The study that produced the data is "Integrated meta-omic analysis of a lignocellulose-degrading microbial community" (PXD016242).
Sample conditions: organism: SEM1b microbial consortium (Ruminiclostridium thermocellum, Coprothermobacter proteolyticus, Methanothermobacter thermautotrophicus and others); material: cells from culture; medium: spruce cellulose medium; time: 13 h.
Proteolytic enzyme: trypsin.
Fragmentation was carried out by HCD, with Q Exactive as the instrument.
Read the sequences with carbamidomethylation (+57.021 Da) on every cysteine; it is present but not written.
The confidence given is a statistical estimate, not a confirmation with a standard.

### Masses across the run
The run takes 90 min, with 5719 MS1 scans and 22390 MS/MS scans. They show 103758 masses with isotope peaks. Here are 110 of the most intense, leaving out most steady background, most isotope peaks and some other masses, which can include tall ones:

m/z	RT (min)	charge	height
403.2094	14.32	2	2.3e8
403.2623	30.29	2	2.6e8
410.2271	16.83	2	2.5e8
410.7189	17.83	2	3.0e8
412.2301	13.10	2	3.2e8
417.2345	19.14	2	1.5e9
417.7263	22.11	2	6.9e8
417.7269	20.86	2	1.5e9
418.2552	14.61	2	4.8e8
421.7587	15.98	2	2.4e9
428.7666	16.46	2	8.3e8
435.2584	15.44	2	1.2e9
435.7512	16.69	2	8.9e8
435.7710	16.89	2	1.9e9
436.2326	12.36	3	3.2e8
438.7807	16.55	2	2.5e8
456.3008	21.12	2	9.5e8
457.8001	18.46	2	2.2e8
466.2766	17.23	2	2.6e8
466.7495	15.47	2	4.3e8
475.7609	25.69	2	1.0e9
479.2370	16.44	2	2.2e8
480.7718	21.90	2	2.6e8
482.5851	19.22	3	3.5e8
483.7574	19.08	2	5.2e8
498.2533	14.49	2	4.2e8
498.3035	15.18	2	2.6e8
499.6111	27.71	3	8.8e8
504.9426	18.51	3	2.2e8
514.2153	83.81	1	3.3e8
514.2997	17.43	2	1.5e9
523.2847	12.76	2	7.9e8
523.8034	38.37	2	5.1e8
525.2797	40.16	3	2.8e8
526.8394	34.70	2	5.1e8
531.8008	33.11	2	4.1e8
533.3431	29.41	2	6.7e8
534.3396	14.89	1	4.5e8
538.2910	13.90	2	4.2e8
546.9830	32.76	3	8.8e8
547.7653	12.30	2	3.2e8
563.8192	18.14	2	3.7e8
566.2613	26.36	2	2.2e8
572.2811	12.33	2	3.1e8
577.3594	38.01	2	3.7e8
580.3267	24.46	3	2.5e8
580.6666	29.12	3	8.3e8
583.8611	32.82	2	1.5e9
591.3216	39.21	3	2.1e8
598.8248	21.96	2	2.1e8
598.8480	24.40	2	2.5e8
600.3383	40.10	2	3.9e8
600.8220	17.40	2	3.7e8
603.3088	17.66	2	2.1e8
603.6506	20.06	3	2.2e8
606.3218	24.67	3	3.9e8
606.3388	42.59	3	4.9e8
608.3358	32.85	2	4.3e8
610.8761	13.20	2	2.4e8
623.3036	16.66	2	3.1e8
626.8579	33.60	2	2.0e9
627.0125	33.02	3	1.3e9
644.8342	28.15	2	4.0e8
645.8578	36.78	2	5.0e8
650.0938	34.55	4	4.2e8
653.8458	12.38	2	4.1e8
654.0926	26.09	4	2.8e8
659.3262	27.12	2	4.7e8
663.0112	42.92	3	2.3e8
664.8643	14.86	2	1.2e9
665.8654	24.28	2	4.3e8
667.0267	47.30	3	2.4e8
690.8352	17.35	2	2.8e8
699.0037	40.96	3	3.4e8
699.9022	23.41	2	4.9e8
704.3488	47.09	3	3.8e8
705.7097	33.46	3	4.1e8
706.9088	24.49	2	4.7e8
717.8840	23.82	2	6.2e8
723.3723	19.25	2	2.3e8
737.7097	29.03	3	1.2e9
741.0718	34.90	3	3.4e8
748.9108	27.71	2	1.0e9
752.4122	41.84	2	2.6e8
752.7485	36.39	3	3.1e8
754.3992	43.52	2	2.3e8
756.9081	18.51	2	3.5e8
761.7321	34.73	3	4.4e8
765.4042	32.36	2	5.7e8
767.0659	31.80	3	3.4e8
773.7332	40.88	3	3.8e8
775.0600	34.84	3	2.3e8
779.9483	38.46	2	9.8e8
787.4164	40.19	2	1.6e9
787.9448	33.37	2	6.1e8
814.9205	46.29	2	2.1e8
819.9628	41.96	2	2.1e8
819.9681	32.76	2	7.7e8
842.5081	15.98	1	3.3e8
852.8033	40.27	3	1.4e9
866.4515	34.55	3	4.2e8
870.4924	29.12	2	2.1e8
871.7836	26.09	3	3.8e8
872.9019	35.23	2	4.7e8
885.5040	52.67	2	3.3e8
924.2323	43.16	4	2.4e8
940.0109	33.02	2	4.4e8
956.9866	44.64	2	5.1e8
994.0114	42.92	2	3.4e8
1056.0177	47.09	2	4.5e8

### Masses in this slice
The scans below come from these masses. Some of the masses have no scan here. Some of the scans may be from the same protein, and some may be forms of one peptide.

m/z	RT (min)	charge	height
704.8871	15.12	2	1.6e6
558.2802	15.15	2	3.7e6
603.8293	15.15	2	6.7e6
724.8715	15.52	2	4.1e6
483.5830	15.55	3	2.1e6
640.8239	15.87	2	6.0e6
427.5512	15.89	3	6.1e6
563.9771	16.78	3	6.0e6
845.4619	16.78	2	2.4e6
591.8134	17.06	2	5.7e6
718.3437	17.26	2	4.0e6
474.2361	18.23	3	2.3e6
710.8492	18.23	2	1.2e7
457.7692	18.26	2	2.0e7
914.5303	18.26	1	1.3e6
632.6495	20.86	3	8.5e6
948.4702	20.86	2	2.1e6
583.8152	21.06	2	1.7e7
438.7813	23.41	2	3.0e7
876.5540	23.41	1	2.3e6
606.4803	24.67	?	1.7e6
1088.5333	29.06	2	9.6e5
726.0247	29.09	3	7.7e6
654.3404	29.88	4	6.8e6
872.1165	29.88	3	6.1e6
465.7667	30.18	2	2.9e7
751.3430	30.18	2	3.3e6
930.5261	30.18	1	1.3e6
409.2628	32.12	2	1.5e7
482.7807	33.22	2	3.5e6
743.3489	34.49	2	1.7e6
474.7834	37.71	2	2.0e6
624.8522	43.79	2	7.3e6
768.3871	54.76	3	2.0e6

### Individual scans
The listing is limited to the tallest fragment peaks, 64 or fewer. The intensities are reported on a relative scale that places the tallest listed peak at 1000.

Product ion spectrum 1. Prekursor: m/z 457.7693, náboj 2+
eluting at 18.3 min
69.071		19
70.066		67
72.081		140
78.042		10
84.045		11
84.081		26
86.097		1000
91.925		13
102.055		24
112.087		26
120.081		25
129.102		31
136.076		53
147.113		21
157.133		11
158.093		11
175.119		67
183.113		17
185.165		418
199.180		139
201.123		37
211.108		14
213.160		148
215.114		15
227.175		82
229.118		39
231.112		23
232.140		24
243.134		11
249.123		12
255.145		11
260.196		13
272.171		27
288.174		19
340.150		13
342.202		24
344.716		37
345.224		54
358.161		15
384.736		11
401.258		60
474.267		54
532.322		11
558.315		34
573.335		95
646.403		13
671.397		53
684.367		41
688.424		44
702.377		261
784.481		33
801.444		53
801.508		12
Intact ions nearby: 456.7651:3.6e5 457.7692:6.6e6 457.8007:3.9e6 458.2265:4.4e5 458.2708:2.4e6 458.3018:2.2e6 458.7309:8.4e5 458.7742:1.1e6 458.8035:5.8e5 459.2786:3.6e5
Labelled peaks: 175.119: y1 +R, 232.140: y2 +G, 345.224: y3 +L, 474.267: y4 +E, 573.335: y5 +V, 702.377: y6 +E, 801.444: y7 +V, 213.160: b2 +IV, 342.202: b3 +E, 158.093: y1-NH3, 215.114: y2-NH3, 684.367: y6-H2O, 185.165: a2, 201.123: int. VE-CO, 211.108: int. VE-H2O, 229.118: int. VE, 243.134: int. EL, 340.150: int. EVE-H2O, 358.161: int. EVE, 72.081: imm. V, 84.045: imm. E-H2O, 86.097: imm. L/I, 102.055: imm. E, 112.087: imm. R-NH3
Shortlist:
1. IVEVELGR: 99%
Source protein: Type IV pilus assembly protein PilM (Cthe_2686, A3DIV6, Acetivibrio thermocellus)

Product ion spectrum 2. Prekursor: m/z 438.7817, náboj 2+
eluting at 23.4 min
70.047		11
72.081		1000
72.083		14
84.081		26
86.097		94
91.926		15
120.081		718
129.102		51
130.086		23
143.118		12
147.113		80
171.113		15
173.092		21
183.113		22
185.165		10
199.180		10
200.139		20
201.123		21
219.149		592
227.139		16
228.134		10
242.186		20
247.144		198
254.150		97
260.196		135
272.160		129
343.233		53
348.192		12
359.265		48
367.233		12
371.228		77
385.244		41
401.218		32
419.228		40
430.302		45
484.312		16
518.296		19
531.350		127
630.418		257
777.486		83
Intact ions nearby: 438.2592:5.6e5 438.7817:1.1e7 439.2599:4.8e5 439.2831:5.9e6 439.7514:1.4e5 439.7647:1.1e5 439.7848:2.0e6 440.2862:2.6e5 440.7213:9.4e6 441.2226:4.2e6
Labelled peaks: 147.113: y1 +K, 260.196: y2 +L, 359.265: y3 +V, 430.302: y4 +A, 531.350: y5 +T, 630.418: y6 +V, 777.486: y7 +F, 247.144: b2 +VF, 518.296: b5 +VTA, 129.102: y1-H2O, 130.086: y1-NH3, 242.186: y2-H2O, 219.149: a2, 143.118: int. AV-CO, 171.113: int. AV, 173.092: int. TA, 183.113: int. VT-H2O, 201.123: int. VT, 254.150: int. VTA-H2O, 272.160: int. VTA, 348.192: int. FVT, 371.228: int. VTAV, 385.244: int. TAVL, 419.228: int. FVTA, 72.081: imm. V, 84.081: imm. K-NH3, 86.097: imm. L/I, 120.081: imm. F
Shortlist:
1. VFVTAVLK: 99%
Source protein: Type IV pilus assembly protein PilM (Cthe_2686, A3DIV6, Acetivibrio thermocellus)

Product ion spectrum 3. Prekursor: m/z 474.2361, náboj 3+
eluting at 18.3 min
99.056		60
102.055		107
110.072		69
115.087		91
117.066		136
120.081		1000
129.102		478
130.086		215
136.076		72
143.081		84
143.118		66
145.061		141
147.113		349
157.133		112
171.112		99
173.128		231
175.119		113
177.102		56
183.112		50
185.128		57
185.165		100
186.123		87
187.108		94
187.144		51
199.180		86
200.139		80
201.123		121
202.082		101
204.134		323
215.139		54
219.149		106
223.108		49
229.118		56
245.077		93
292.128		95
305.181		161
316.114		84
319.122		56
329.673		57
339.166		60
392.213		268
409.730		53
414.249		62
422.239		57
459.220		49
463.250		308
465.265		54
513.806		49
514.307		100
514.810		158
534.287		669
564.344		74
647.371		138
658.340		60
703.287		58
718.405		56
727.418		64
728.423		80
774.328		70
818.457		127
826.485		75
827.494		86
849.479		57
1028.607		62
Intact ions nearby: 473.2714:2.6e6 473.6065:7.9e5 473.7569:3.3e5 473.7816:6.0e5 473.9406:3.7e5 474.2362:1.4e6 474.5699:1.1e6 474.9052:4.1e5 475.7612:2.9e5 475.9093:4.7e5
Labelled peaks: 147.113: y1 +K, 204.134: y2 +G, 305.181: y3 +T, 392.213: y4 +S, 463.250: y5 +A, 534.287: y6 +A, 647.371: y7 +I, 718.405: y8 +A, 145.061: b2 +GS, 459.220: b5 +SNI, 703.287: b7 +DE, 774.328: b8 +A, 129.102: y1-H2O, 130.086: y1-NH3, 186.123: y2-H2O, 187.108: y2-NH3, 117.066: a2, 316.114: int. DEA, 102.055: imm. E
Shortlist:
1. GSSNIDEAIAASTGK: 99%
Source protein: Type IV pilus assembly protein PilM (Cthe_2686, A3DIV6, Acetivibrio thermocellus)

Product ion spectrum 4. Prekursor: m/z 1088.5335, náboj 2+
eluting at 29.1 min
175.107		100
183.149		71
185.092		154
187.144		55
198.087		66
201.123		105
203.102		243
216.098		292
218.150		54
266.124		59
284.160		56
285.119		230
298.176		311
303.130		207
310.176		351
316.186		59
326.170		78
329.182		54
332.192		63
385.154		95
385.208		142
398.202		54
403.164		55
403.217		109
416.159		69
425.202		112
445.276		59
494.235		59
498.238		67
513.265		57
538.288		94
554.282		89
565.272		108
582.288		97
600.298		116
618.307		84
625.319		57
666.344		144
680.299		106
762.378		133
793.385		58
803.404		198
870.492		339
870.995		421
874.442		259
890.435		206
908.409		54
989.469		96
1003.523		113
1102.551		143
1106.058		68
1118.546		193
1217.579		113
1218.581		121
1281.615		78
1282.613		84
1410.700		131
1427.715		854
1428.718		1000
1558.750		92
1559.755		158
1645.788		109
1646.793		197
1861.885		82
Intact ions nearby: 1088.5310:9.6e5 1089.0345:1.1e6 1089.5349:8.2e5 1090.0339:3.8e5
Labelled peaks: 310.176: y2 +YK, 425.202: y3 +D, 538.288: y4 +I, 666.344: y5 +Q, 803.404: y6 +H, 874.442: y7 +A, 989.469: y8 +D, 1102.551: y9 +L, 1217.579: y10 +D, 1427.715: y12 +PI, 1558.750: y13 +M, 1645.788: y14 +S, 203.102: b2 +TT, 316.186: b3 +I, 403.217: b4 +S, 618.307: b6 +QS, 1410.700: y12-NH3, 185.092: b2-H2O, 298.176: b3-H2O, 385.208: b4-H2O, 513.265: b5-H2O, 600.298: b6-H2O, 175.107: a2, 198.087: int. SQ-H2O, 201.123: int. IS, 216.098: int. SQ, 266.124: int. HQ, 285.119: int. SQS-H2O, 303.130: int. SQS, 326.170: int. PID, 329.182: int. ISQ, 494.235: int. HQID, 554.282: int. PIDLD, 625.319: int. PIDLDA, 1218.581: y10 isotope, 1428.718: y12 isotope, 1559.755: y13 isotope, 1646.793: y14 isotope
Shortlist:
1. TTISQSMPIDLDAHQIDYK: 99%
Source protein: Type IV pilus assembly protein PilM (Cthe_2686, A3DIV6, Acetivibrio thermocellus)

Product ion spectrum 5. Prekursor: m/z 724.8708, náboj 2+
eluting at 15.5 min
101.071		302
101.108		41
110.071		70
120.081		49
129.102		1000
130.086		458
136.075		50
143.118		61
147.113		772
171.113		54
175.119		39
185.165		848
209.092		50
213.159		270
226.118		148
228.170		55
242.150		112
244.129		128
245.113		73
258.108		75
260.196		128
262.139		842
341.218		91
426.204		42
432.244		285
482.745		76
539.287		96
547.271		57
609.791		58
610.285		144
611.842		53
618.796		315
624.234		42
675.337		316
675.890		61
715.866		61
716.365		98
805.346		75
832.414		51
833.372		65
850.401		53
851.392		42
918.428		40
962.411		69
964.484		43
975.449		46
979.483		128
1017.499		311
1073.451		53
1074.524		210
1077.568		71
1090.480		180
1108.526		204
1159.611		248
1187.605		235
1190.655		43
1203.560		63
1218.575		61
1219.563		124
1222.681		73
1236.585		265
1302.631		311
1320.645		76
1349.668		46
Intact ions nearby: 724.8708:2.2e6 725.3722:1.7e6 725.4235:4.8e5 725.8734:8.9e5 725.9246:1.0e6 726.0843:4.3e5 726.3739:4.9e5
Labelled peaks: 147.113: y1 +K, 262.139: y2 +D, 432.244: y4 +GI, 547.271: y5 +D, 832.414: y7 +RE, 979.483: y8 +F, 1108.526: y9 +E, 1236.585: y10 +Q, 618.796: y10²⁺, 1349.668: y11 +L, 675.337: y11²⁺, 213.159: b2 +VL, 341.218: b3 +Q, 1017.499: b8, 1074.524: b9 +G, 1187.605: b10 +I, 1302.631: b11 +D, 129.102: y1-H2O, 130.086: y1-NH3, 244.129: y2-H2O, 245.113: y2-NH3, 1218.575: y10-H2O, 1219.563: y10-NH3, 609.791: y10-H2O²⁺, 610.285: y10-NH3²⁺, 185.165: a2, 1159.611: a10, 715.866: p-H2O²⁺, 716.365: p-NH3²⁺, 143.118: int. GI-CO, 171.113: int. GI, 242.150: int. LQ, 258.108: int. QE, 101.071: imm. Q, 101.108: imm. K, 120.081: imm. F
Shortlist:
1. VLQEFREDGIDK: 99%
Source protein: Type IV pilus assembly protein PilM (Cthe_2686, A3DIV6, Acetivibrio thermocellus)

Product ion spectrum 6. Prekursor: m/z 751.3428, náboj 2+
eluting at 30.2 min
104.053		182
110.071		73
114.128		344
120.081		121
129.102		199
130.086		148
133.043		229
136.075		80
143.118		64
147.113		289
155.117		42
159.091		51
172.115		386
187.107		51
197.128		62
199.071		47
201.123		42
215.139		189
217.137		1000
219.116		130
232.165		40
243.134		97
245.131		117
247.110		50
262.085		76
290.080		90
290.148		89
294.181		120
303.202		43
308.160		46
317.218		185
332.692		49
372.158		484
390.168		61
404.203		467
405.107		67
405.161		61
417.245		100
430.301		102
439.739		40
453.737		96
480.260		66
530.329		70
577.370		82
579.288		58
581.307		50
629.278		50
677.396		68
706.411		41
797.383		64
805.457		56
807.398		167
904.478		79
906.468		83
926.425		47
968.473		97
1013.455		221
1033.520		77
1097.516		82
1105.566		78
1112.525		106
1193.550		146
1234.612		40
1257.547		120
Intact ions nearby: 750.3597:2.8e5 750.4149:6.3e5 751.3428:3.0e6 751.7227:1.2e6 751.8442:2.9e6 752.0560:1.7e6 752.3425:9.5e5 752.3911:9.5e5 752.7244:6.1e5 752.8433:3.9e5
Labelled peaks: 147.113: y1 +K, 294.181: y2 +F, 480.260: y3 +W, 581.307: y4 +T, 797.383: y6 +SE, 926.425: y7 +E, 1013.455: y8 +S, 1112.525: y9 +V, 243.134: b2 +EI, 390.168: b3 +M[+15.9949], 129.102: y1-H2O, 130.086: y1-NH3, 372.158: b3-H2O, 215.139: a2, 104.053: imm. M, 120.081: imm. F, 159.091: imm. W
Shortlist:
1. EIM[+15.9949]VSESETWFK: 90%
Source protein: Type IV pilus assembly protein PilM (Cthe_2686, A3DIV6, Acetivibrio thermocellus)

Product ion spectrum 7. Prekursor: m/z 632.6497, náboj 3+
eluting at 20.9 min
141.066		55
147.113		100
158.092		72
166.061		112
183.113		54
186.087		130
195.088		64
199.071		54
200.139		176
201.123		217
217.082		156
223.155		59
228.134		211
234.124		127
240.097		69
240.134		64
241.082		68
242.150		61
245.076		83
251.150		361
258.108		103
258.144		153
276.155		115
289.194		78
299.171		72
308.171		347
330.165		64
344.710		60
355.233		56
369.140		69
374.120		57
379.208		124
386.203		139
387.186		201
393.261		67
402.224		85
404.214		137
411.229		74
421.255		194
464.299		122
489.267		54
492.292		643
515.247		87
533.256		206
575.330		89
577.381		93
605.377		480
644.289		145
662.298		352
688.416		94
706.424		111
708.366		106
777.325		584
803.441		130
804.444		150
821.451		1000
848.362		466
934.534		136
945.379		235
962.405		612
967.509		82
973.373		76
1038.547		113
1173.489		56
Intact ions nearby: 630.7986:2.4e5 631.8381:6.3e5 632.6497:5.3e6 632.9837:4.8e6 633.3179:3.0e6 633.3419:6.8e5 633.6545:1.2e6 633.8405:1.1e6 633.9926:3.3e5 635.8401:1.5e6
Labelled peaks: 147.113: y1 +K, 276.155: y2 +E, 404.214: y3 +Q, 533.256: y4 +E, 662.298: y5 +E, 777.325: y6 +D, 848.362: y7 +A, 962.405: y8 +N, 251.150: b2 +IH, 308.171: b3 +G, 421.255: b4 +L, 492.292: b5 +A, 605.377: b6 +L, 706.424: b7 +T, 821.451: b8 +D, 411.229: b8²⁺, 934.534: b9 +I, 258.144: y2-H2O, 386.203: y3-H2O, 387.186: y3-NH3, 515.247: y4-H2O, 644.289: y5-H2O, 945.379: y8-NH3, 1173.489: y10-NH3, 688.416: b7-H2O, 344.710: b7-H2O²⁺, 803.441: b8-H2O, 402.224: b8-H2O²⁺, 223.155: a2, 393.261: a4, 464.299: a5, 577.381: a6, 158.092: int. NA-CO, 186.087: int. NA, 195.088: int. HG, 199.071: int. TD-H2O, 200.139: int. IN-CO, 217.082: int. TD, 228.134: int. IN, 240.097: int. EQ-H2O, 242.150: int. GLA, 245.076: int. DE, 258.108: int. EQ, 299.171: int. INA, 330.165: int. LTD, 355.233: int. GLAL, 374.120: int. DEE, 379.208: int. HGLA
Shortlist:
1. IHGLALTDINADEEQEK: 99%
Source protein: Type IV pilus assembly protein PilM (Cthe_2686, A3DIV6, Acetivibrio thermocellus)

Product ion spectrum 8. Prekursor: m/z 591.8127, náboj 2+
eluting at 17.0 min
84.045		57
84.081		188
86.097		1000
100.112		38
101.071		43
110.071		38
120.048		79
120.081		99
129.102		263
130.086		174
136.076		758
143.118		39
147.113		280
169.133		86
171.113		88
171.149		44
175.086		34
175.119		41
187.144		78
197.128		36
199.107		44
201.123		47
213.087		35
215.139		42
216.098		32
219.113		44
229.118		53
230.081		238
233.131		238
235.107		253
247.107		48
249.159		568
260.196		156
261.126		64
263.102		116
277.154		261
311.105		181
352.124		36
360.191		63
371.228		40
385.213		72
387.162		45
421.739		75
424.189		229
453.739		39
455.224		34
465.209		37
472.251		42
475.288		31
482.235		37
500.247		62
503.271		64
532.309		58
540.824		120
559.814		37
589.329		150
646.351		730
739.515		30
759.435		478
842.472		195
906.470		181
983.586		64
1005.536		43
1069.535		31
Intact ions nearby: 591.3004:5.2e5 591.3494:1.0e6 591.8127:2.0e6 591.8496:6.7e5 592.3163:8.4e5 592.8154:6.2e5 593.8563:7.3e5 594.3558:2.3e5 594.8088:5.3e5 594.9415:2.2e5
Labelled peaks: 147.113: y1 +K, 260.196: y2 +L, 475.288: y4 +SQ, 532.309: y5 +G, 589.329: y6 +G, 646.351: y7 +G, 759.435: y8 +I, 906.470: y9 +M[+15.9949], 453.739: y9²⁺, 1069.535: y10 +Y, 277.154: b2 +IY, 424.189: b3 +M[+15.9949], 129.102: y1-H2O, 130.086: y1-NH3, 371.228: y3-NH3, 842.472: y9-CH4SO, 421.739: y9-CH4SO²⁺, 1005.536: y10-CH4SO, 360.191: b3-CH4SO, 249.159: a2, 559.814: p-CH4SO²⁺, 143.118: int. IG-CO, 171.113: int. IG, 216.098: int. SQ, 233.131: int. M[+15.9949]I-CO, 261.126: int. M[+15.9949]I, 311.105: int. YM[+15.9949], 84.045: imm. Q-NH3, 84.081: imm. K-NH3, 86.097: imm. L/I, 101.071: imm. Q, 136.076: imm. Y
Shortlist:
1. IYM[+15.9949]IGGGSQLK: 99%
Source protein: Type IV pilus assembly protein PilM (Cthe_2686, A3DIV6, Acetivibrio thermocellus)

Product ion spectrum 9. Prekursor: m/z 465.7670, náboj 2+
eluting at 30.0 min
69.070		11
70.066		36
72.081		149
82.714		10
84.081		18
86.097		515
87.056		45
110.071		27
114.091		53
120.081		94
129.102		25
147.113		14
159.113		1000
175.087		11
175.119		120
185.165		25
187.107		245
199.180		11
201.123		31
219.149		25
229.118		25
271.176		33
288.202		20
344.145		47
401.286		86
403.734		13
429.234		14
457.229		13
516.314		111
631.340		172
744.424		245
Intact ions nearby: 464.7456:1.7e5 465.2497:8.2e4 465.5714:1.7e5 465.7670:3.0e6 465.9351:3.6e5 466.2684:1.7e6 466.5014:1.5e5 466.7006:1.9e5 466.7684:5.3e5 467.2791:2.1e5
Labelled peaks: 175.119: y1 +R, 288.202: y2 +I, 401.286: y3 +I, 516.314: y4 +D, 631.340: y5 +D, 744.424: y6 +I, 187.107: b2 +SV, 271.176: y2-NH3, 159.113: a2, 201.123: int. ID-CO, 229.118: int. ID, 344.145: int. IDD, 457.229: int. IDDI, 72.081: imm. V, 86.097: imm. L/I
Shortlist:
1. SVIDDIIR: 99%
Source protein: Type IV pilus assembly protein PilM (Cthe_2686, A3DIV6, Acetivibrio thermocellus)

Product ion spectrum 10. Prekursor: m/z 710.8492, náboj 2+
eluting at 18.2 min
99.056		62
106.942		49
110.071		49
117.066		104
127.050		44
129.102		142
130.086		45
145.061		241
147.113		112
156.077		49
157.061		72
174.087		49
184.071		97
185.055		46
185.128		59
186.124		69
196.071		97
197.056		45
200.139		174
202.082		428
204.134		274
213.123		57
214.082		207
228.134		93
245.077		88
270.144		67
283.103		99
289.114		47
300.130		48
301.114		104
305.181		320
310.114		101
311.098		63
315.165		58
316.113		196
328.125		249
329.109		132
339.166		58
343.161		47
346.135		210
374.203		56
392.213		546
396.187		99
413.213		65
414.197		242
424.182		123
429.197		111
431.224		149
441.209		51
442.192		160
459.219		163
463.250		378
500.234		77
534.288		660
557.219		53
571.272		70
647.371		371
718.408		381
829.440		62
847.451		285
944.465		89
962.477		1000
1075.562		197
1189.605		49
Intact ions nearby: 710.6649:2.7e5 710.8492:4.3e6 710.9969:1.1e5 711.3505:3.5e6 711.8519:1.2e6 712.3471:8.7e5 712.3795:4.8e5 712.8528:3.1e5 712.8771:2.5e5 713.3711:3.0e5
The same neutral mass as scan 3, at another charge and at about the same time. Recurring here: that scan's y1, y2, y3, y4, y5, y6, y7 and y8.
Labelled peaks: 147.113: y1 +K, 204.134: y2 +G, 305.181: y3 +T, 392.213: y4 +S, 463.250: y5 +A, 534.288: y6 +A, 647.371: y7 +I, 718.408: y8 +A, 847.451: y9 +E, 962.477: y10 +D, 1075.562: y11 +I, 1189.605: y12 +N, 145.061: b2 +GS, 346.135: b4 +SN, 459.219: b5 +I, 129.102: y1-H2O, 130.086: y1-NH3, 186.124: y2-H2O, 374.203: y4-H2O, 829.440: y9-H2O, 944.465: y10-H2O, 127.050: b2-H2O, 214.082: b3-H2O, 328.125: b4-H2O, 329.109: b4-NH3, 441.209: b5-H2O, 442.192: b5-NH3, 557.219: b6-NH3, 117.066: a2, 431.224: a5, 174.087: int. SN-CO, 184.071: int. SN-H2O, 185.128: int. AI, 200.139: int. NI-CO, 202.082: int. SN, 228.134: int. NI, 245.077: int. DE, 289.114: int. SSN, 315.165: int. SNI, 316.113: int. DEA, 343.161: int. NID, 429.197: int. IDEA
Shortlist:
1. GSSNIDEAIAASTGK: 99%
Source protein: Type IV pilus assembly protein PilM (Cthe_2686, A3DIV6, Acetivibrio thermocellus)

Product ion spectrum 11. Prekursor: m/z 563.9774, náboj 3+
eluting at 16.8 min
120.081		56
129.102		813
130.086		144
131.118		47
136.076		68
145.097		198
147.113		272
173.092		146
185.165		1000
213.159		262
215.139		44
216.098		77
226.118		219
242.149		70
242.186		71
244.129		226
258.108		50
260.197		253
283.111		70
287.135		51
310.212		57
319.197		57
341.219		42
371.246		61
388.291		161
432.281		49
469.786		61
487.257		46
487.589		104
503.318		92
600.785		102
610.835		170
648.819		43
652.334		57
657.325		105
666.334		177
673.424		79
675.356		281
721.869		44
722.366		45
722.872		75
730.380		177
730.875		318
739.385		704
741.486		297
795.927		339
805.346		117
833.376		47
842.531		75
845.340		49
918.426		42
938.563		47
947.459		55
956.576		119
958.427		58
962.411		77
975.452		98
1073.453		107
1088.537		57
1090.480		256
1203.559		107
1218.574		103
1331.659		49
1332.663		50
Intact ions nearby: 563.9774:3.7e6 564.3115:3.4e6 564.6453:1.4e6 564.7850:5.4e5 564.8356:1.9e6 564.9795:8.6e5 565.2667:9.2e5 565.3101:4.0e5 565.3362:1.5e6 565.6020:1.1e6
Compared with scan 5, the neutral mass is about 241.18 Da heavier. Recurring here: that scan's b2, b3 and y1. Moved by the same mass, divided by the ion's charge: that scan's y2 to 503.318 (y4 here), y4 to 673.424 (y6 here), y10²⁺ to 739.385 (y12²⁺ here), y11²⁺ to 795.927 (y13²⁺ here).
Labelled peaks: 147.113: y1 +K, 260.197: y2 +I, 388.291: y3 +K, 503.318: y4 +D, 673.424: y6 +GI, 610.835: y10²⁺, 675.356: y11²⁺ +E, 739.385: y12²⁺ +Q, 795.927: y13²⁺ +L, 213.159: b2 +VL, 341.219: b3 +Q, 129.102: y1-H2O, 130.086: y1-NH3, 242.186: y2-H2O, 730.380: y12-H2O²⁺, 730.875: y12-NH3²⁺, 185.165: a2, 242.149: int. LQ, 244.129: int. DK, 258.108: int. QE, 120.081: imm. F
Shortlist:
1. VLQEFREDGIDKIK: 99%
Source protein: Type IV pilus assembly protein PilM (Cthe_2686, A3DIV6, Acetivibrio thermocellus)

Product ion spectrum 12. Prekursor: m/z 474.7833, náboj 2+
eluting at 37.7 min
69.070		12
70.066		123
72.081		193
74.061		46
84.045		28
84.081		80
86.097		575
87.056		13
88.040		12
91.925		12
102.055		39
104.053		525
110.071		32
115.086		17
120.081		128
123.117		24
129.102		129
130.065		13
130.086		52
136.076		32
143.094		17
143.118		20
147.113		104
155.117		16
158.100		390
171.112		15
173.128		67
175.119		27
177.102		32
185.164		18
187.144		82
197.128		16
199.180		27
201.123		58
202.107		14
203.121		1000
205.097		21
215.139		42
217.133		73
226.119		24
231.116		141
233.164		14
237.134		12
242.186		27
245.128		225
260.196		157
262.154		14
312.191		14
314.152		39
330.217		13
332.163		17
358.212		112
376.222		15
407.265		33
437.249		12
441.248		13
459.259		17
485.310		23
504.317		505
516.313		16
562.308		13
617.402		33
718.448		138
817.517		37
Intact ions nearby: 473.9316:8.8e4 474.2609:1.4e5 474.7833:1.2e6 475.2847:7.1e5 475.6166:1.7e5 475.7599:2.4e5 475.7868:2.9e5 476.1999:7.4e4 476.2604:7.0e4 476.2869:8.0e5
Labelled peaks: 147.113: y1 +K, 260.196: y2 +L, 407.265: y3 +F, 504.317: y4 +P, 617.402: y5 +I, 718.448: y6 +T, 817.517: y7 +V, 231.116: b2 +MV, 332.163: b3 +T, 129.102: y1-H2O, 130.086: y1-NH3, 242.186: y2-H2O, 314.152: b3-H2O, 203.121: a2, 173.128: int. VT-CO, 187.144: int. TI-CO, 197.128: int. TI-H2O, 201.123: int. VT, 215.139: int. TI, 217.133: int. PF-CO, 245.128: int. PF, 312.191: int. TIP, 358.212: int. IPF, 459.259: int. TIPF, 70.066: imm. P, 72.081: imm. V, 74.061: imm. T, 84.081: imm. K-NH3, 86.097: imm. L/I, 104.053: imm. M, 120.081: imm. F
Shortlist:
1. MVTIPFLK: 99%
Source protein: Type IV pilus assembly protein PilM (Cthe_2686, A3DIV6, Acetivibrio thermocellus)

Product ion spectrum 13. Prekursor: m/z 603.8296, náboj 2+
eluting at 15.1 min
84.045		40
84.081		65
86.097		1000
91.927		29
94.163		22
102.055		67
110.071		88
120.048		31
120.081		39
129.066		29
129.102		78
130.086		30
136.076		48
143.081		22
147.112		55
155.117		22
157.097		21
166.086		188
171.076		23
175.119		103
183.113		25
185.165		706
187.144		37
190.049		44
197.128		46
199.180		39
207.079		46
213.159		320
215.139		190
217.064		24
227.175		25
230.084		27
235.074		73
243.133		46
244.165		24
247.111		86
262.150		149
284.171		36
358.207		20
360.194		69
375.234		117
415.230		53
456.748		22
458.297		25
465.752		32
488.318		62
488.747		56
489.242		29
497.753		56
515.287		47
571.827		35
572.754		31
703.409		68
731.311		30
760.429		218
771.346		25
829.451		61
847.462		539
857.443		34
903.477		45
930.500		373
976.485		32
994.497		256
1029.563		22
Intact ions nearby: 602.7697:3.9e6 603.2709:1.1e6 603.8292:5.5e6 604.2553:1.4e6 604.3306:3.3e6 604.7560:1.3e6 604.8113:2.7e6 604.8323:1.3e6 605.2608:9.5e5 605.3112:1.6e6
Labelled peaks: 175.119: y1 +R, 262.150: y2 +S, 375.234: y3 +I, 488.318: y4 +I, 703.409: y6 +TN, 760.429: y7 +G, 847.462: y8 +S, 994.497: y9 +M[+15.9949], 497.753: y9²⁺, 213.159: b2 +IV, 360.194: b3 +M[+15.9949], 358.207: y3-NH3, 829.451: y8-H2O, 415.230: y8-H2O²⁺, 930.500: y9-CH4SO, 976.485: y9-H2O, 465.752: y9-CH4SO²⁺, 488.747: y9-H2O²⁺, 489.242: y9-NH3²⁺, 1029.563: y10-CH4SO, 185.165: a2, 571.827: p-CH4SO²⁺, 199.180: int. II-CO, 207.079: int. M[+15.9949]S-CO, 217.064: int. M[+15.9949]S-H2O, 227.175: int. II, 235.074: int. M[+15.9949]S, 247.111: int. VM[+15.9949], 86.097: imm. L/I
Shortlist:
1. IVM[+15.9949]SGTNIISR: 99%
Source protein: Type IV pilus assembly protein PilM (Cthe_2686, A3DIV6, Acetivibrio thermocellus)

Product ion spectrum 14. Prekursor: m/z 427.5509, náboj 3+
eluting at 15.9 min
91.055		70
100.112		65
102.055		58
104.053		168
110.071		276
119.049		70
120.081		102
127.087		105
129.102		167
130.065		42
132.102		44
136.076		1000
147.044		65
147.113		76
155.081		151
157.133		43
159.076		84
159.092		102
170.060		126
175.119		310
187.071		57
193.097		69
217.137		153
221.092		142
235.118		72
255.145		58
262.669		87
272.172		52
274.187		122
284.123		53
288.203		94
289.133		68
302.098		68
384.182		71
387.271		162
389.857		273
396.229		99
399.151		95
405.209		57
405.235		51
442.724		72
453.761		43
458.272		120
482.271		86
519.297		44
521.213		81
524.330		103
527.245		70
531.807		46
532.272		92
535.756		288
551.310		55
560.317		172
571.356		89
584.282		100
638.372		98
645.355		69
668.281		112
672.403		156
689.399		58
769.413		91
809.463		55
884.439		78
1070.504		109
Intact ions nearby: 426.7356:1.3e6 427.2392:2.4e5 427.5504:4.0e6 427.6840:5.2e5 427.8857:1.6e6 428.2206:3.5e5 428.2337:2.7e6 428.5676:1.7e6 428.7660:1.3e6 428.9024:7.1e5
Labelled peaks: 175.119: y1 +R, 274.187: y2 +V, 387.271: y3 +L, 524.330: y4 +H, 262.669: y4²⁺, 638.372: y5 +N, 769.413: y6 +M, 884.439: y7 +D, 442.724: y7²⁺, 1070.504: y9 +GE, 535.756: y9²⁺, 584.282: y10²⁺ +P, 389.857: y10³⁺, 527.245: y9-NH3²⁺, 284.123: int. PGE, 302.098: int. GED, 399.151: int. PGED, 102.055: imm. E, 104.053: imm. M, 110.071: imm. H
Shortlist:
1. IPGEDMNHLVR: 99%
Source protein: Type IV pilus assembly protein PilM (Cthe_2686, A3DIV6, Acetivibrio thermocellus)
Apparently also in the isolation window: YGVGPHTISVPR (3+, m/z 428.24): 221.092: b2, 272.172: y2, 458.272: y4, 571.356: y5, 672.403: y6, 809.463: y7

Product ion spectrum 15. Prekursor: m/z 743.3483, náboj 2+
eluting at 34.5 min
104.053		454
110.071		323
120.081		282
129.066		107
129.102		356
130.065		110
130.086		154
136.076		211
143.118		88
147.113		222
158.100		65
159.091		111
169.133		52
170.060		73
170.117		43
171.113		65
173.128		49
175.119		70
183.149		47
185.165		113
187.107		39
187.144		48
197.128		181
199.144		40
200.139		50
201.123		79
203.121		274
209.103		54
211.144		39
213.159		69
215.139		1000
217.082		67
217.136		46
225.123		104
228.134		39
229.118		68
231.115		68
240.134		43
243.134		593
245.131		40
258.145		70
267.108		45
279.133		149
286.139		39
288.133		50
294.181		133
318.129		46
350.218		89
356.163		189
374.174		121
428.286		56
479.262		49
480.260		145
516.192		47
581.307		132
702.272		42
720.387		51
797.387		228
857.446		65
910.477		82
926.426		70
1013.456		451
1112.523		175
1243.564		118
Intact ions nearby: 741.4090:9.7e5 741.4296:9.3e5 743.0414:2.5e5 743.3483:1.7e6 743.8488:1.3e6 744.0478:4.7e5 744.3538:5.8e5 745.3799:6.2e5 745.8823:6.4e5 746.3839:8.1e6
Compared with scan 6, the neutral mass is about 15.99 Da lighter. Recurring here: that scan's y1, y2, y3, y4, y6, y7, y8 and y9. Shifted by that mass: that scan's b3 to 374.174.
Labelled peaks: 147.113: y1 +K, 294.181: y2 +F, 480.260: y3 +W, 581.307: y4 +T, 797.387: y6 +SE, 926.426: y7 +E, 1013.456: y8 +S, 1112.523: y9 +V, 1243.564: y10 +M, 243.134: b2 +EI, 374.174: b3 +M, 129.102: y1-H2O, 130.086: y1-NH3, 225.123: b2-H2O, 356.163: b3-H2O, 215.139: a2, 187.107: int. VS, 203.121: int. MV-CO, 217.082: int. SE, 217.136: int. IM-CO, 231.115: int. MV, 245.131: int. IM, 288.133: int. TW, 318.129: int. SET, 104.053: imm. M, 120.081: imm. F, 159.091: imm. W
Shortlist:
1. EIMVSESETWFK: 99%
Source protein: Type IV pilus assembly protein PilM (Cthe_2686, A3DIV6, Acetivibrio thermocellus)

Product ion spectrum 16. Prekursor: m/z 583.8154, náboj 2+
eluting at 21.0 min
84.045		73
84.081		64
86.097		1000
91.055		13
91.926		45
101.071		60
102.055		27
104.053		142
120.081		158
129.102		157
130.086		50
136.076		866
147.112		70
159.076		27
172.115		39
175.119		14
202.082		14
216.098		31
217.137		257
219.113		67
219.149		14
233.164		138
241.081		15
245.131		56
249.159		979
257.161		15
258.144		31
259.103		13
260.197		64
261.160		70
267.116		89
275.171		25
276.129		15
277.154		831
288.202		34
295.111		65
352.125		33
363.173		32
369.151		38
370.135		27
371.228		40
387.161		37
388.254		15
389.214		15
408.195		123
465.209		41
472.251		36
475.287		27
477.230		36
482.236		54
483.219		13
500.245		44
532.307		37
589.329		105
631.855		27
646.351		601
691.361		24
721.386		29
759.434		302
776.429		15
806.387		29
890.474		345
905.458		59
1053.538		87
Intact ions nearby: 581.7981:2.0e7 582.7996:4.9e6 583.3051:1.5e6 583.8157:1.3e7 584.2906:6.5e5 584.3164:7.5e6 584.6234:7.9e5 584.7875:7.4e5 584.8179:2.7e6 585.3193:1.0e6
Relative to scan 8, this peptide measures about 15.99 Da lighter. Recurring here: that scan's b2, y1, y2, y4, y5, y6, y7 and y8. Moved by the same mass: that scan's b3 to 408.195, y9 to 890.474, y10 to 1053.538.
Labelled peaks: 147.112: y1 +K, 260.197: y2 +L, 388.254: y3 +Q, 475.287: y4 +S, 532.307: y5 +G, 589.329: y6 +G, 646.351: y7 +G, 759.434: y8 +I, 890.474: y9 +M, 1053.538: y10 +Y, 277.154: b2 +IY, 408.195: b3 +M, 129.102: y1-H2O, 130.086: y1-NH3, 371.228: y3-NH3, 258.144: y5-NH3²⁺, 249.159: a2, 202.082: int. GGS, 216.098: int. SQ, 217.137: int. MI-CO, 245.131: int. MI, 259.103: int. GGGS, 267.116: int. YM-CO, 295.111: int. YM, 84.045: imm. Q-NH3, 84.081: imm. K-NH3, 86.097: imm. L/I, 101.071: imm. Q, 104.053: imm. M, 136.076: imm. Y
Shortlist:
1. IYMIGGGSQLK: 99%
Source protein: Type IV pilus assembly protein PilM (Cthe_2686, A3DIV6, Acetivibrio thermocellus)

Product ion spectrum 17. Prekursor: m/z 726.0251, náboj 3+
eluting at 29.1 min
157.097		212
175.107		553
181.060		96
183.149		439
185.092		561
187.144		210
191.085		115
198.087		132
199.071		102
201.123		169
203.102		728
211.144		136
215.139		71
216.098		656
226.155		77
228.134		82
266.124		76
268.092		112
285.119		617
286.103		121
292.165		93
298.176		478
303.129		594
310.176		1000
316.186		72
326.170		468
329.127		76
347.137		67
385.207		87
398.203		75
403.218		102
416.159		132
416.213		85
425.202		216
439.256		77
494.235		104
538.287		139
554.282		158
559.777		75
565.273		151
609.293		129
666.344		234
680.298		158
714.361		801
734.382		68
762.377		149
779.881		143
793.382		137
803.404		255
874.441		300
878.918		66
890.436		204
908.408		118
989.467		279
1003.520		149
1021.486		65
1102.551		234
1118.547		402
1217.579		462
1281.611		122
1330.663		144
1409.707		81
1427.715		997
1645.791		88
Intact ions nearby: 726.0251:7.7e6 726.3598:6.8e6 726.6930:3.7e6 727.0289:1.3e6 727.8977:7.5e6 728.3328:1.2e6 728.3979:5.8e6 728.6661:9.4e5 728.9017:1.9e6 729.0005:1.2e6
Same neutral mass as scan 4, at another charge and at about the same time. Recurring here: that scan's y5, y6, y7, y8, y9, y10, y12 and y14.
Labelled peaks: 310.176: y2 +YK, 425.202: y3 +D, 538.287: y4 +I, 666.344: y5 +Q, 803.404: y6 +H, 874.441: y7 +A, 989.467: y8 +D, 1102.551: y9 +L, 1217.579: y10 +D, 609.293: y10²⁺, 1330.663: y11 +I, 1427.715: y12 +P, 714.361: y12²⁺, 779.881: y13²⁺ +M, 1645.791: y14 +S, 203.102: b2 +TT, 316.186: b3 +I, 403.218: b4 +S, 292.165: y2-H2O, 1409.707: y12-H2O, 878.918: y15-NH3²⁺, 185.092: b2-H2O, 298.176: b3-H2O, 385.207: b4-H2O, 175.107: a2, 183.149: int. PI-CO, 187.144: int. TI-CO, 198.087: int. SQ-H2O, 201.123: int. IS, 211.144: int. PI, 215.139: int. TI, 216.098: int. SQ, 266.124: int. HQ, 285.119: int. SQS-H2O, 303.129: int. SQS, 326.170: int. PID, 329.127: int. QSM-H2O, 347.137: int. QSM, 416.213: int. ISQS, 439.256: int. PIDL, 494.235: int. HQID, 554.282: int. PIDLD
Shortlist:
1. TTISQSMPIDLDAHQIDYK: 99%
Source protein: Type IV pilus assembly protein PilM (Cthe_2686, A3DIV6, Acetivibrio thermocellus)

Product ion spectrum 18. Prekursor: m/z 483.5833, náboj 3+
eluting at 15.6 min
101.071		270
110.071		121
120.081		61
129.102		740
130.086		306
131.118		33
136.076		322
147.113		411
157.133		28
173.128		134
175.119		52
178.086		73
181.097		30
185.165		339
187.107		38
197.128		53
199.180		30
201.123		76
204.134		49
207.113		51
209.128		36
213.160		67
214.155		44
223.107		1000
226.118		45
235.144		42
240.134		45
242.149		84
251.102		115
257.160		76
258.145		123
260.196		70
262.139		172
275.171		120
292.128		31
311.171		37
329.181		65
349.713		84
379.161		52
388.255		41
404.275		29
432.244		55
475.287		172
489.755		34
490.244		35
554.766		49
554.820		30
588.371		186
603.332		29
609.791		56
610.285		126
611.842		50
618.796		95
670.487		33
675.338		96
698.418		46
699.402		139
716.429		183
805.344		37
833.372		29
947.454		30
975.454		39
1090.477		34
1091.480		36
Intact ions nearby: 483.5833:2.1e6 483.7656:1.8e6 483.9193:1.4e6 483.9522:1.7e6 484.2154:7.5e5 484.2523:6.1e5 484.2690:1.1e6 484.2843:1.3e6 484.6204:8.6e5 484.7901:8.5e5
The same neutral mass as scan 5, at another charge and at about the same time. Recurring here: that scan's b2, y1, y2, y4, y10²⁺ and y11²⁺.
Labelled peaks: 147.113: y1 +K, 262.139: y2 +D, 432.244: y4 +GI, 490.244: y8²⁺, 554.766: y9²⁺ +E, 618.796: y10²⁺ +Q, 675.338: y11²⁺ +L, 213.160: b2 +VL, 129.102: y1-H2O, 130.086: y1-NH3, 609.791: y10-H2O²⁺, 610.285: y10-NH3²⁺, 185.165: a2, 101.071: imm. Q, 120.081: imm. F
Shortlist:
1. VLQEFREDGIDK: 99%
Source protein: Type IV pilus assembly protein PilM (Cthe_2686, A3DIV6, Acetivibrio thermocellus)

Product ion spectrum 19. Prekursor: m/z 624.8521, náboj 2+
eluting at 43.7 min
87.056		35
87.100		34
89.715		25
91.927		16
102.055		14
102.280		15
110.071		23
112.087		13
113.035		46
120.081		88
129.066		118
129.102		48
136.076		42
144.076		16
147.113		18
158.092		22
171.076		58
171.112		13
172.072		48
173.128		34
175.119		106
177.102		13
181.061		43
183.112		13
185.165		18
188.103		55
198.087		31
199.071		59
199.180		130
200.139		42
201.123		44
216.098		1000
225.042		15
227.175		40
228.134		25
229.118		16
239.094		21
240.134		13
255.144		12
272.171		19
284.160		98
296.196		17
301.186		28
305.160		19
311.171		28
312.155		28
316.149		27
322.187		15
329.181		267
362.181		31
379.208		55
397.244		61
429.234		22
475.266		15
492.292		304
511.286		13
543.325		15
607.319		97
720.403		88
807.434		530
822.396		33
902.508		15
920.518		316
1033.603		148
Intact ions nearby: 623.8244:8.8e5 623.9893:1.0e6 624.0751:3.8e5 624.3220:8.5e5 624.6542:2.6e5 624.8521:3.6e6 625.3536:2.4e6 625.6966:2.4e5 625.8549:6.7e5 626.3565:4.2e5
Labelled peaks: 175.119: y1 +R, 322.187: y2 +F, 379.208: y3 +G, 492.292: y4 +I, 607.319: y5 +D, 720.403: y6 +I, 807.434: y7 +S, 920.518: y8 +L, 1033.603: y9 +L, 216.098: b2 +TN, 329.181: b3 +L, 158.092: y1-NH3, 305.160: y2-NH3, 362.181: y3-NH3, 475.266: y4-NH3, 902.508: y8-H2O, 198.087: b2-H2O, 199.071: b2-NH3, 311.171: b3-H2O, 312.155: b3-NH3, 511.286: b5-H2O, 188.103: a2, 301.186: a3, 171.112: int. IG, 173.128: int. LS-CO, 183.112: int. LS-H2O, 199.180: int. LL-CO, 200.139: int. NL-CO, 201.123: int. LS, 227.175: int. LL, 228.134: int. NL, 229.118: int. ID, 316.149: int. SID, 429.234: int. LSID, 87.056: imm. N, 112.087: imm. R-NH3, 120.081: imm. F
Shortlist:
1. TNLLSIDIGFR: 99%
Source protein: Type IV pilus assembly protein PilM (Cthe_2686, A3DIV6, Acetivibrio thermocellus)

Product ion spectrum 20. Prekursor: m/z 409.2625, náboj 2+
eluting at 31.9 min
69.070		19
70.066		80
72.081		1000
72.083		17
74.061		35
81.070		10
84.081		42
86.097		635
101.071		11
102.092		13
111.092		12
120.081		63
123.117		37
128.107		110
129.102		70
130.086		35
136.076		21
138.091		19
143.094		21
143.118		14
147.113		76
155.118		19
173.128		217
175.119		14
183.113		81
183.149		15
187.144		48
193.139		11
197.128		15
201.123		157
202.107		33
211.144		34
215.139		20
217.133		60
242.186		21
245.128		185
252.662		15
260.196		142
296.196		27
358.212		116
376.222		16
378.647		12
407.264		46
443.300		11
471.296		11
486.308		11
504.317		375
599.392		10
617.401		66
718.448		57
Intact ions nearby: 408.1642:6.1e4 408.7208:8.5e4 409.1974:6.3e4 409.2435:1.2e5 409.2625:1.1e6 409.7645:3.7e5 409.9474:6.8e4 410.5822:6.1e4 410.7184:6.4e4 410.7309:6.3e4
Relative to scan 12, this peptide measures about 131.04 Da lighter. Recurring here: scan 12's y1, y2, y3, y4, y5 and y6. Moved by the same mass: scan 12's b3 to 201.123 (b2 here).
Labelled peaks: 147.113: y1 +K, 260.196: y2 +L, 407.264: y3 +F, 504.317: y4 +P, 252.662: y4²⁺, 617.401: y5 +I, 718.448: y6 +T, 201.123: b2 +VT, 129.102: y1-H2O, 130.086: y1-NH3, 242.186: y2-H2O, 486.308: y4-H2O, 183.113: b2-H2O, 296.196: b3-H2O, 173.128: a2, 183.149: int. IP-CO, 187.144: int. TI-CO, 197.128: int. TI-H2O, 211.144: int. IP, 215.139: int. TI, 217.133: int. PF-CO, 245.128: int. PF, 358.212: int. IPF, 471.296: int. IPFL, 70.066: imm. P, 72.081: imm. V, 74.061: imm. T, 84.081: imm. K-NH3, 86.097: imm. L/I, 120.081: imm. F
Shortlist:
1. VTIPFLK: 99%
Source protein: Type IV pilus assembly protein PilM (Cthe_2686, A3DIV6, Acetivibrio thermocellus)

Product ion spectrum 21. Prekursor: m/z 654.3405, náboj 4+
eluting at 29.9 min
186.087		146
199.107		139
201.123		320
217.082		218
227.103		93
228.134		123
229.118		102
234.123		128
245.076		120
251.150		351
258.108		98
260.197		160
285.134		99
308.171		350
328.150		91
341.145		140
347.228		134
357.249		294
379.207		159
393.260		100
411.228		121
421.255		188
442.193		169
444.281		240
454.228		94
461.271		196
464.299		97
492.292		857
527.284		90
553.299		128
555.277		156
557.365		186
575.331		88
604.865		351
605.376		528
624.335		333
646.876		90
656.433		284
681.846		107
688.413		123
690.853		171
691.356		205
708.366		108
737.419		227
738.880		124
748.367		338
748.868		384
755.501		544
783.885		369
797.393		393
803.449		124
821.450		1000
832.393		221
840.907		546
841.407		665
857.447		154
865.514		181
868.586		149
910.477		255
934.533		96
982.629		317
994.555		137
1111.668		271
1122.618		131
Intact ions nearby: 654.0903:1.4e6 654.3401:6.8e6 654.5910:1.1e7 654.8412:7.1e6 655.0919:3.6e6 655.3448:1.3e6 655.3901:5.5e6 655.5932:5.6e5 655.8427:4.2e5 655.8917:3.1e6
Compared with scan 7, this peptide measures about 718.41 Da heavier. Shared peaks include scan 7's b2, b3, b4, b5, b6, b8, b8²⁺ and b9. Shifted by that mass: that scan's y1 to 865.514 (y7 here), y2 to 994.555 (y8 here), y3 to 1122.618 (y9 here).
Labelled peaks: 260.197: y2 +IK, 347.228: y3 +S, 461.271: y4 +N, 624.335: y5 +Y, 737.419: y6 +I, 865.514: y7 +K, 994.555: y8 +E, 1122.618: y9 +Q, 690.853: y11²⁺ +EE, 748.367: y12²⁺ +D, 783.885: y13²⁺ +A, 840.907: y14²⁺ +N, 251.150: b2 +IH, 308.171: b3 +G, 421.255: b4 +L, 492.292: b5 +A, 605.376: b6 +L, 821.450: b8 +TD, 411.228: b8²⁺, 934.533: b9 +I, 553.299: y9-NH3²⁺, 681.846: y11-H2O²⁺, 832.393: y14-NH3²⁺, 688.413: b7-H2O, 393.260: a4, 464.299: a5, 186.087: int. NA, 201.123: int. SI, 217.082: int. TD, 228.134: int. IN, 229.118: int. DI, 245.076: int. DE, 258.108: int. EQ, 379.207: int. HGLA, 691.356: y11²⁺ isotope, 748.868: y12²⁺ isotope, 841.407: y14²⁺ isotope
Shortlist:
1. IHGLALTDINADEEQEKIYNSIK: 99%
Source protein: Type IV pilus assembly protein PilM (Cthe_2686, A3DIV6, Acetivibrio thermocellus)

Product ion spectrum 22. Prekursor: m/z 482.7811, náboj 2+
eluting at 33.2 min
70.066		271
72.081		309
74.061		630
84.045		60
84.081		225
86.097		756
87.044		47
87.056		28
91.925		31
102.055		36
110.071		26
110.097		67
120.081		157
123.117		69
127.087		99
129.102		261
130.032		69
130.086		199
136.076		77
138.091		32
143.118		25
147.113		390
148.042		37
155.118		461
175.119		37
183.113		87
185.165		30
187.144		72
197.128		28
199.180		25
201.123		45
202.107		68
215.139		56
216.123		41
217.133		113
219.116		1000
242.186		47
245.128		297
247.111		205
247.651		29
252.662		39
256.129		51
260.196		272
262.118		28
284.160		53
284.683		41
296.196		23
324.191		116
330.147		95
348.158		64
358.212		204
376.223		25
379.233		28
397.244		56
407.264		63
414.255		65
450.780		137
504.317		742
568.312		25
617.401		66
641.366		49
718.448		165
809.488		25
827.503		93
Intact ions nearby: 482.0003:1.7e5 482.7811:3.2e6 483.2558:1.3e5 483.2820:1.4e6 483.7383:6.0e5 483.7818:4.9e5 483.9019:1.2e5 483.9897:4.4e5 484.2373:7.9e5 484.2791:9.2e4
Compared with scan 12, the neutral mass is about 16.00 Da heavier. Shared peaks include scan 12's y1, y2, y3, y4, y5 and y6. Moved by the same mass: that scan's b2 to 247.111, b3 to 348.158.
Labelled peaks: 147.113: y1 +K, 260.196: y2 +L, 407.264: y3 +F, 504.317: y4 +P, 252.662: y4²⁺, 617.401: y5 +I, 718.448: y6 +T, 247.111: b2 +M[+15.9949]V, 348.158: b3 +T, 129.102: y1-H2O, 130.086: y1-NH3, 242.186: y2-H2O, 183.113: b2-CH4SO, 284.160: b3-CH4SO, 330.147: b3-H2O, 397.244: b4-CH4SO, 641.366: b6-CH4SO, 219.116: a2, 450.780: p-CH4SO²⁺, 187.144: int. TI-CO, 197.128: int. TI-H2O, 201.123: int. VT, 215.139: int. TI, 217.133: int. PF-CO, 245.128: int. PF, 358.212: int. IPF, 70.066: imm. P, 72.081: imm. V, 74.061: imm. T, 84.081: imm. K-NH3, 86.097: imm. L/I, 120.081: imm. F
Shortlist:
1. M[+15.9949]VTIPFLK: 99%
Source protein: Type IV pilus assembly protein PilM (Cthe_2686, A3DIV6, Acetivibrio thermocellus)

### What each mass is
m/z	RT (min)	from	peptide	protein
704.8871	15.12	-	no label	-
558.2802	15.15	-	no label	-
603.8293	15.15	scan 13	IVM[+15.9949]SGTNIISR	Type IV pilus assembly protein PilM (A3DIV6)
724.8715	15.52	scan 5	VLQEFREDGIDK	Type IV pilus assembly protein PilM (A3DIV6)
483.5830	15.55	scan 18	VLQEFREDGIDK	Type IV pilus assembly protein PilM (A3DIV6)
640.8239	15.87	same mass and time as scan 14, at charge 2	IPGEDMNHLVR	Type IV pilus assembly protein PilM (A3DIV6)
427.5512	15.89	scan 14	IPGEDMNHLVR	Type IV pilus assembly protein PilM (A3DIV6)
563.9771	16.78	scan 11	VLQEFREDGIDKIK	Type IV pilus assembly protein PilM (A3DIV6)
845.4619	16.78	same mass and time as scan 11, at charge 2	VLQEFREDGIDKIK	Type IV pilus assembly protein PilM (A3DIV6)
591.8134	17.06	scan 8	IYM[+15.9949]IGGGSQLK	Type IV pilus assembly protein PilM (A3DIV6)
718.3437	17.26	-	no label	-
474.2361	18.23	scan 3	GSSNIDEAIAASTGK	Type IV pilus assembly protein PilM (A3DIV6)
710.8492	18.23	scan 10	GSSNIDEAIAASTGK	Type IV pilus assembly protein PilM (A3DIV6)
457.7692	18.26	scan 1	IVEVELGR	Type IV pilus assembly protein PilM (A3DIV6)
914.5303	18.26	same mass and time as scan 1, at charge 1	IVEVELGR	Type IV pilus assembly protein PilM (A3DIV6)
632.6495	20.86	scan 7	IHGLALTDINADEEQEK	Type IV pilus assembly protein PilM (A3DIV6)
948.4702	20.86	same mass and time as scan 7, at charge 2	IHGLALTDINADEEQEK	Type IV pilus assembly protein PilM (A3DIV6)
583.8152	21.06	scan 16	IYMIGGGSQLK	Type IV pilus assembly protein PilM (A3DIV6)
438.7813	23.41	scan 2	VFVTAVLK	Type IV pilus assembly protein PilM (A3DIV6)
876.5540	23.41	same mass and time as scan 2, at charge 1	VFVTAVLK	Type IV pilus assembly protein PilM (A3DIV6)
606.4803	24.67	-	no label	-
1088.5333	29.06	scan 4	TTISQSMPIDLDAHQIDYK	Type IV pilus assembly protein PilM (A3DIV6)
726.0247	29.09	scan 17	TTISQSMPIDLDAHQIDYK	Type IV pilus assembly protein PilM (A3DIV6)
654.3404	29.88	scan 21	IHGLALTDINADEEQEKIYNSIK	Type IV pilus assembly protein PilM (A3DIV6)
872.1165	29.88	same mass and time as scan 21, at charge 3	IHGLALTDINADEEQEKIYNSIK	Type IV pilus assembly protein PilM (A3DIV6)
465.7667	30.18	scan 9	SVIDDIIR	Type IV pilus assembly protein PilM (A3DIV6)
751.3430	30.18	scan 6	EIM[+15.9949]VSESETWFK	Type IV pilus assembly protein PilM (A3DIV6)
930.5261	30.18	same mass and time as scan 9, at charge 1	SVIDDIIR	Type IV pilus assembly protein PilM (A3DIV6)
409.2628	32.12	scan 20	VTIPFLK	Type IV pilus assembly protein PilM (A3DIV6)
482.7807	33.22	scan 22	M[+15.9949]VTIPFLK	Type IV pilus assembly protein PilM (A3DIV6)
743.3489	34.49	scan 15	EIMVSESETWFK	Type IV pilus assembly protein PilM (A3DIV6)
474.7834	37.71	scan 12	MVTIPFLK	Type IV pilus assembly protein PilM (A3DIV6)
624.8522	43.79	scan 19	TNLLSIDIGFR	Type IV pilus assembly protein PilM (A3DIV6)
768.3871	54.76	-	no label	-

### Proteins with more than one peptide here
- Scans 1, 2, 3, 4, 5, 6, 7, 8, 9, 10, 11, 12, 13, 14, 15, 16, 17, 18, 19, 20, 21 and 22: 16 peptides of Type IV pilus assembly protein PilM (Cthe_2686, A3DIV6, Acetivibrio thermocellus). These scans cover residues 1-19, 23-30, 80-90, 97-148, 182-193, 234-248, 259-289 and 310-320 of its 367 residues.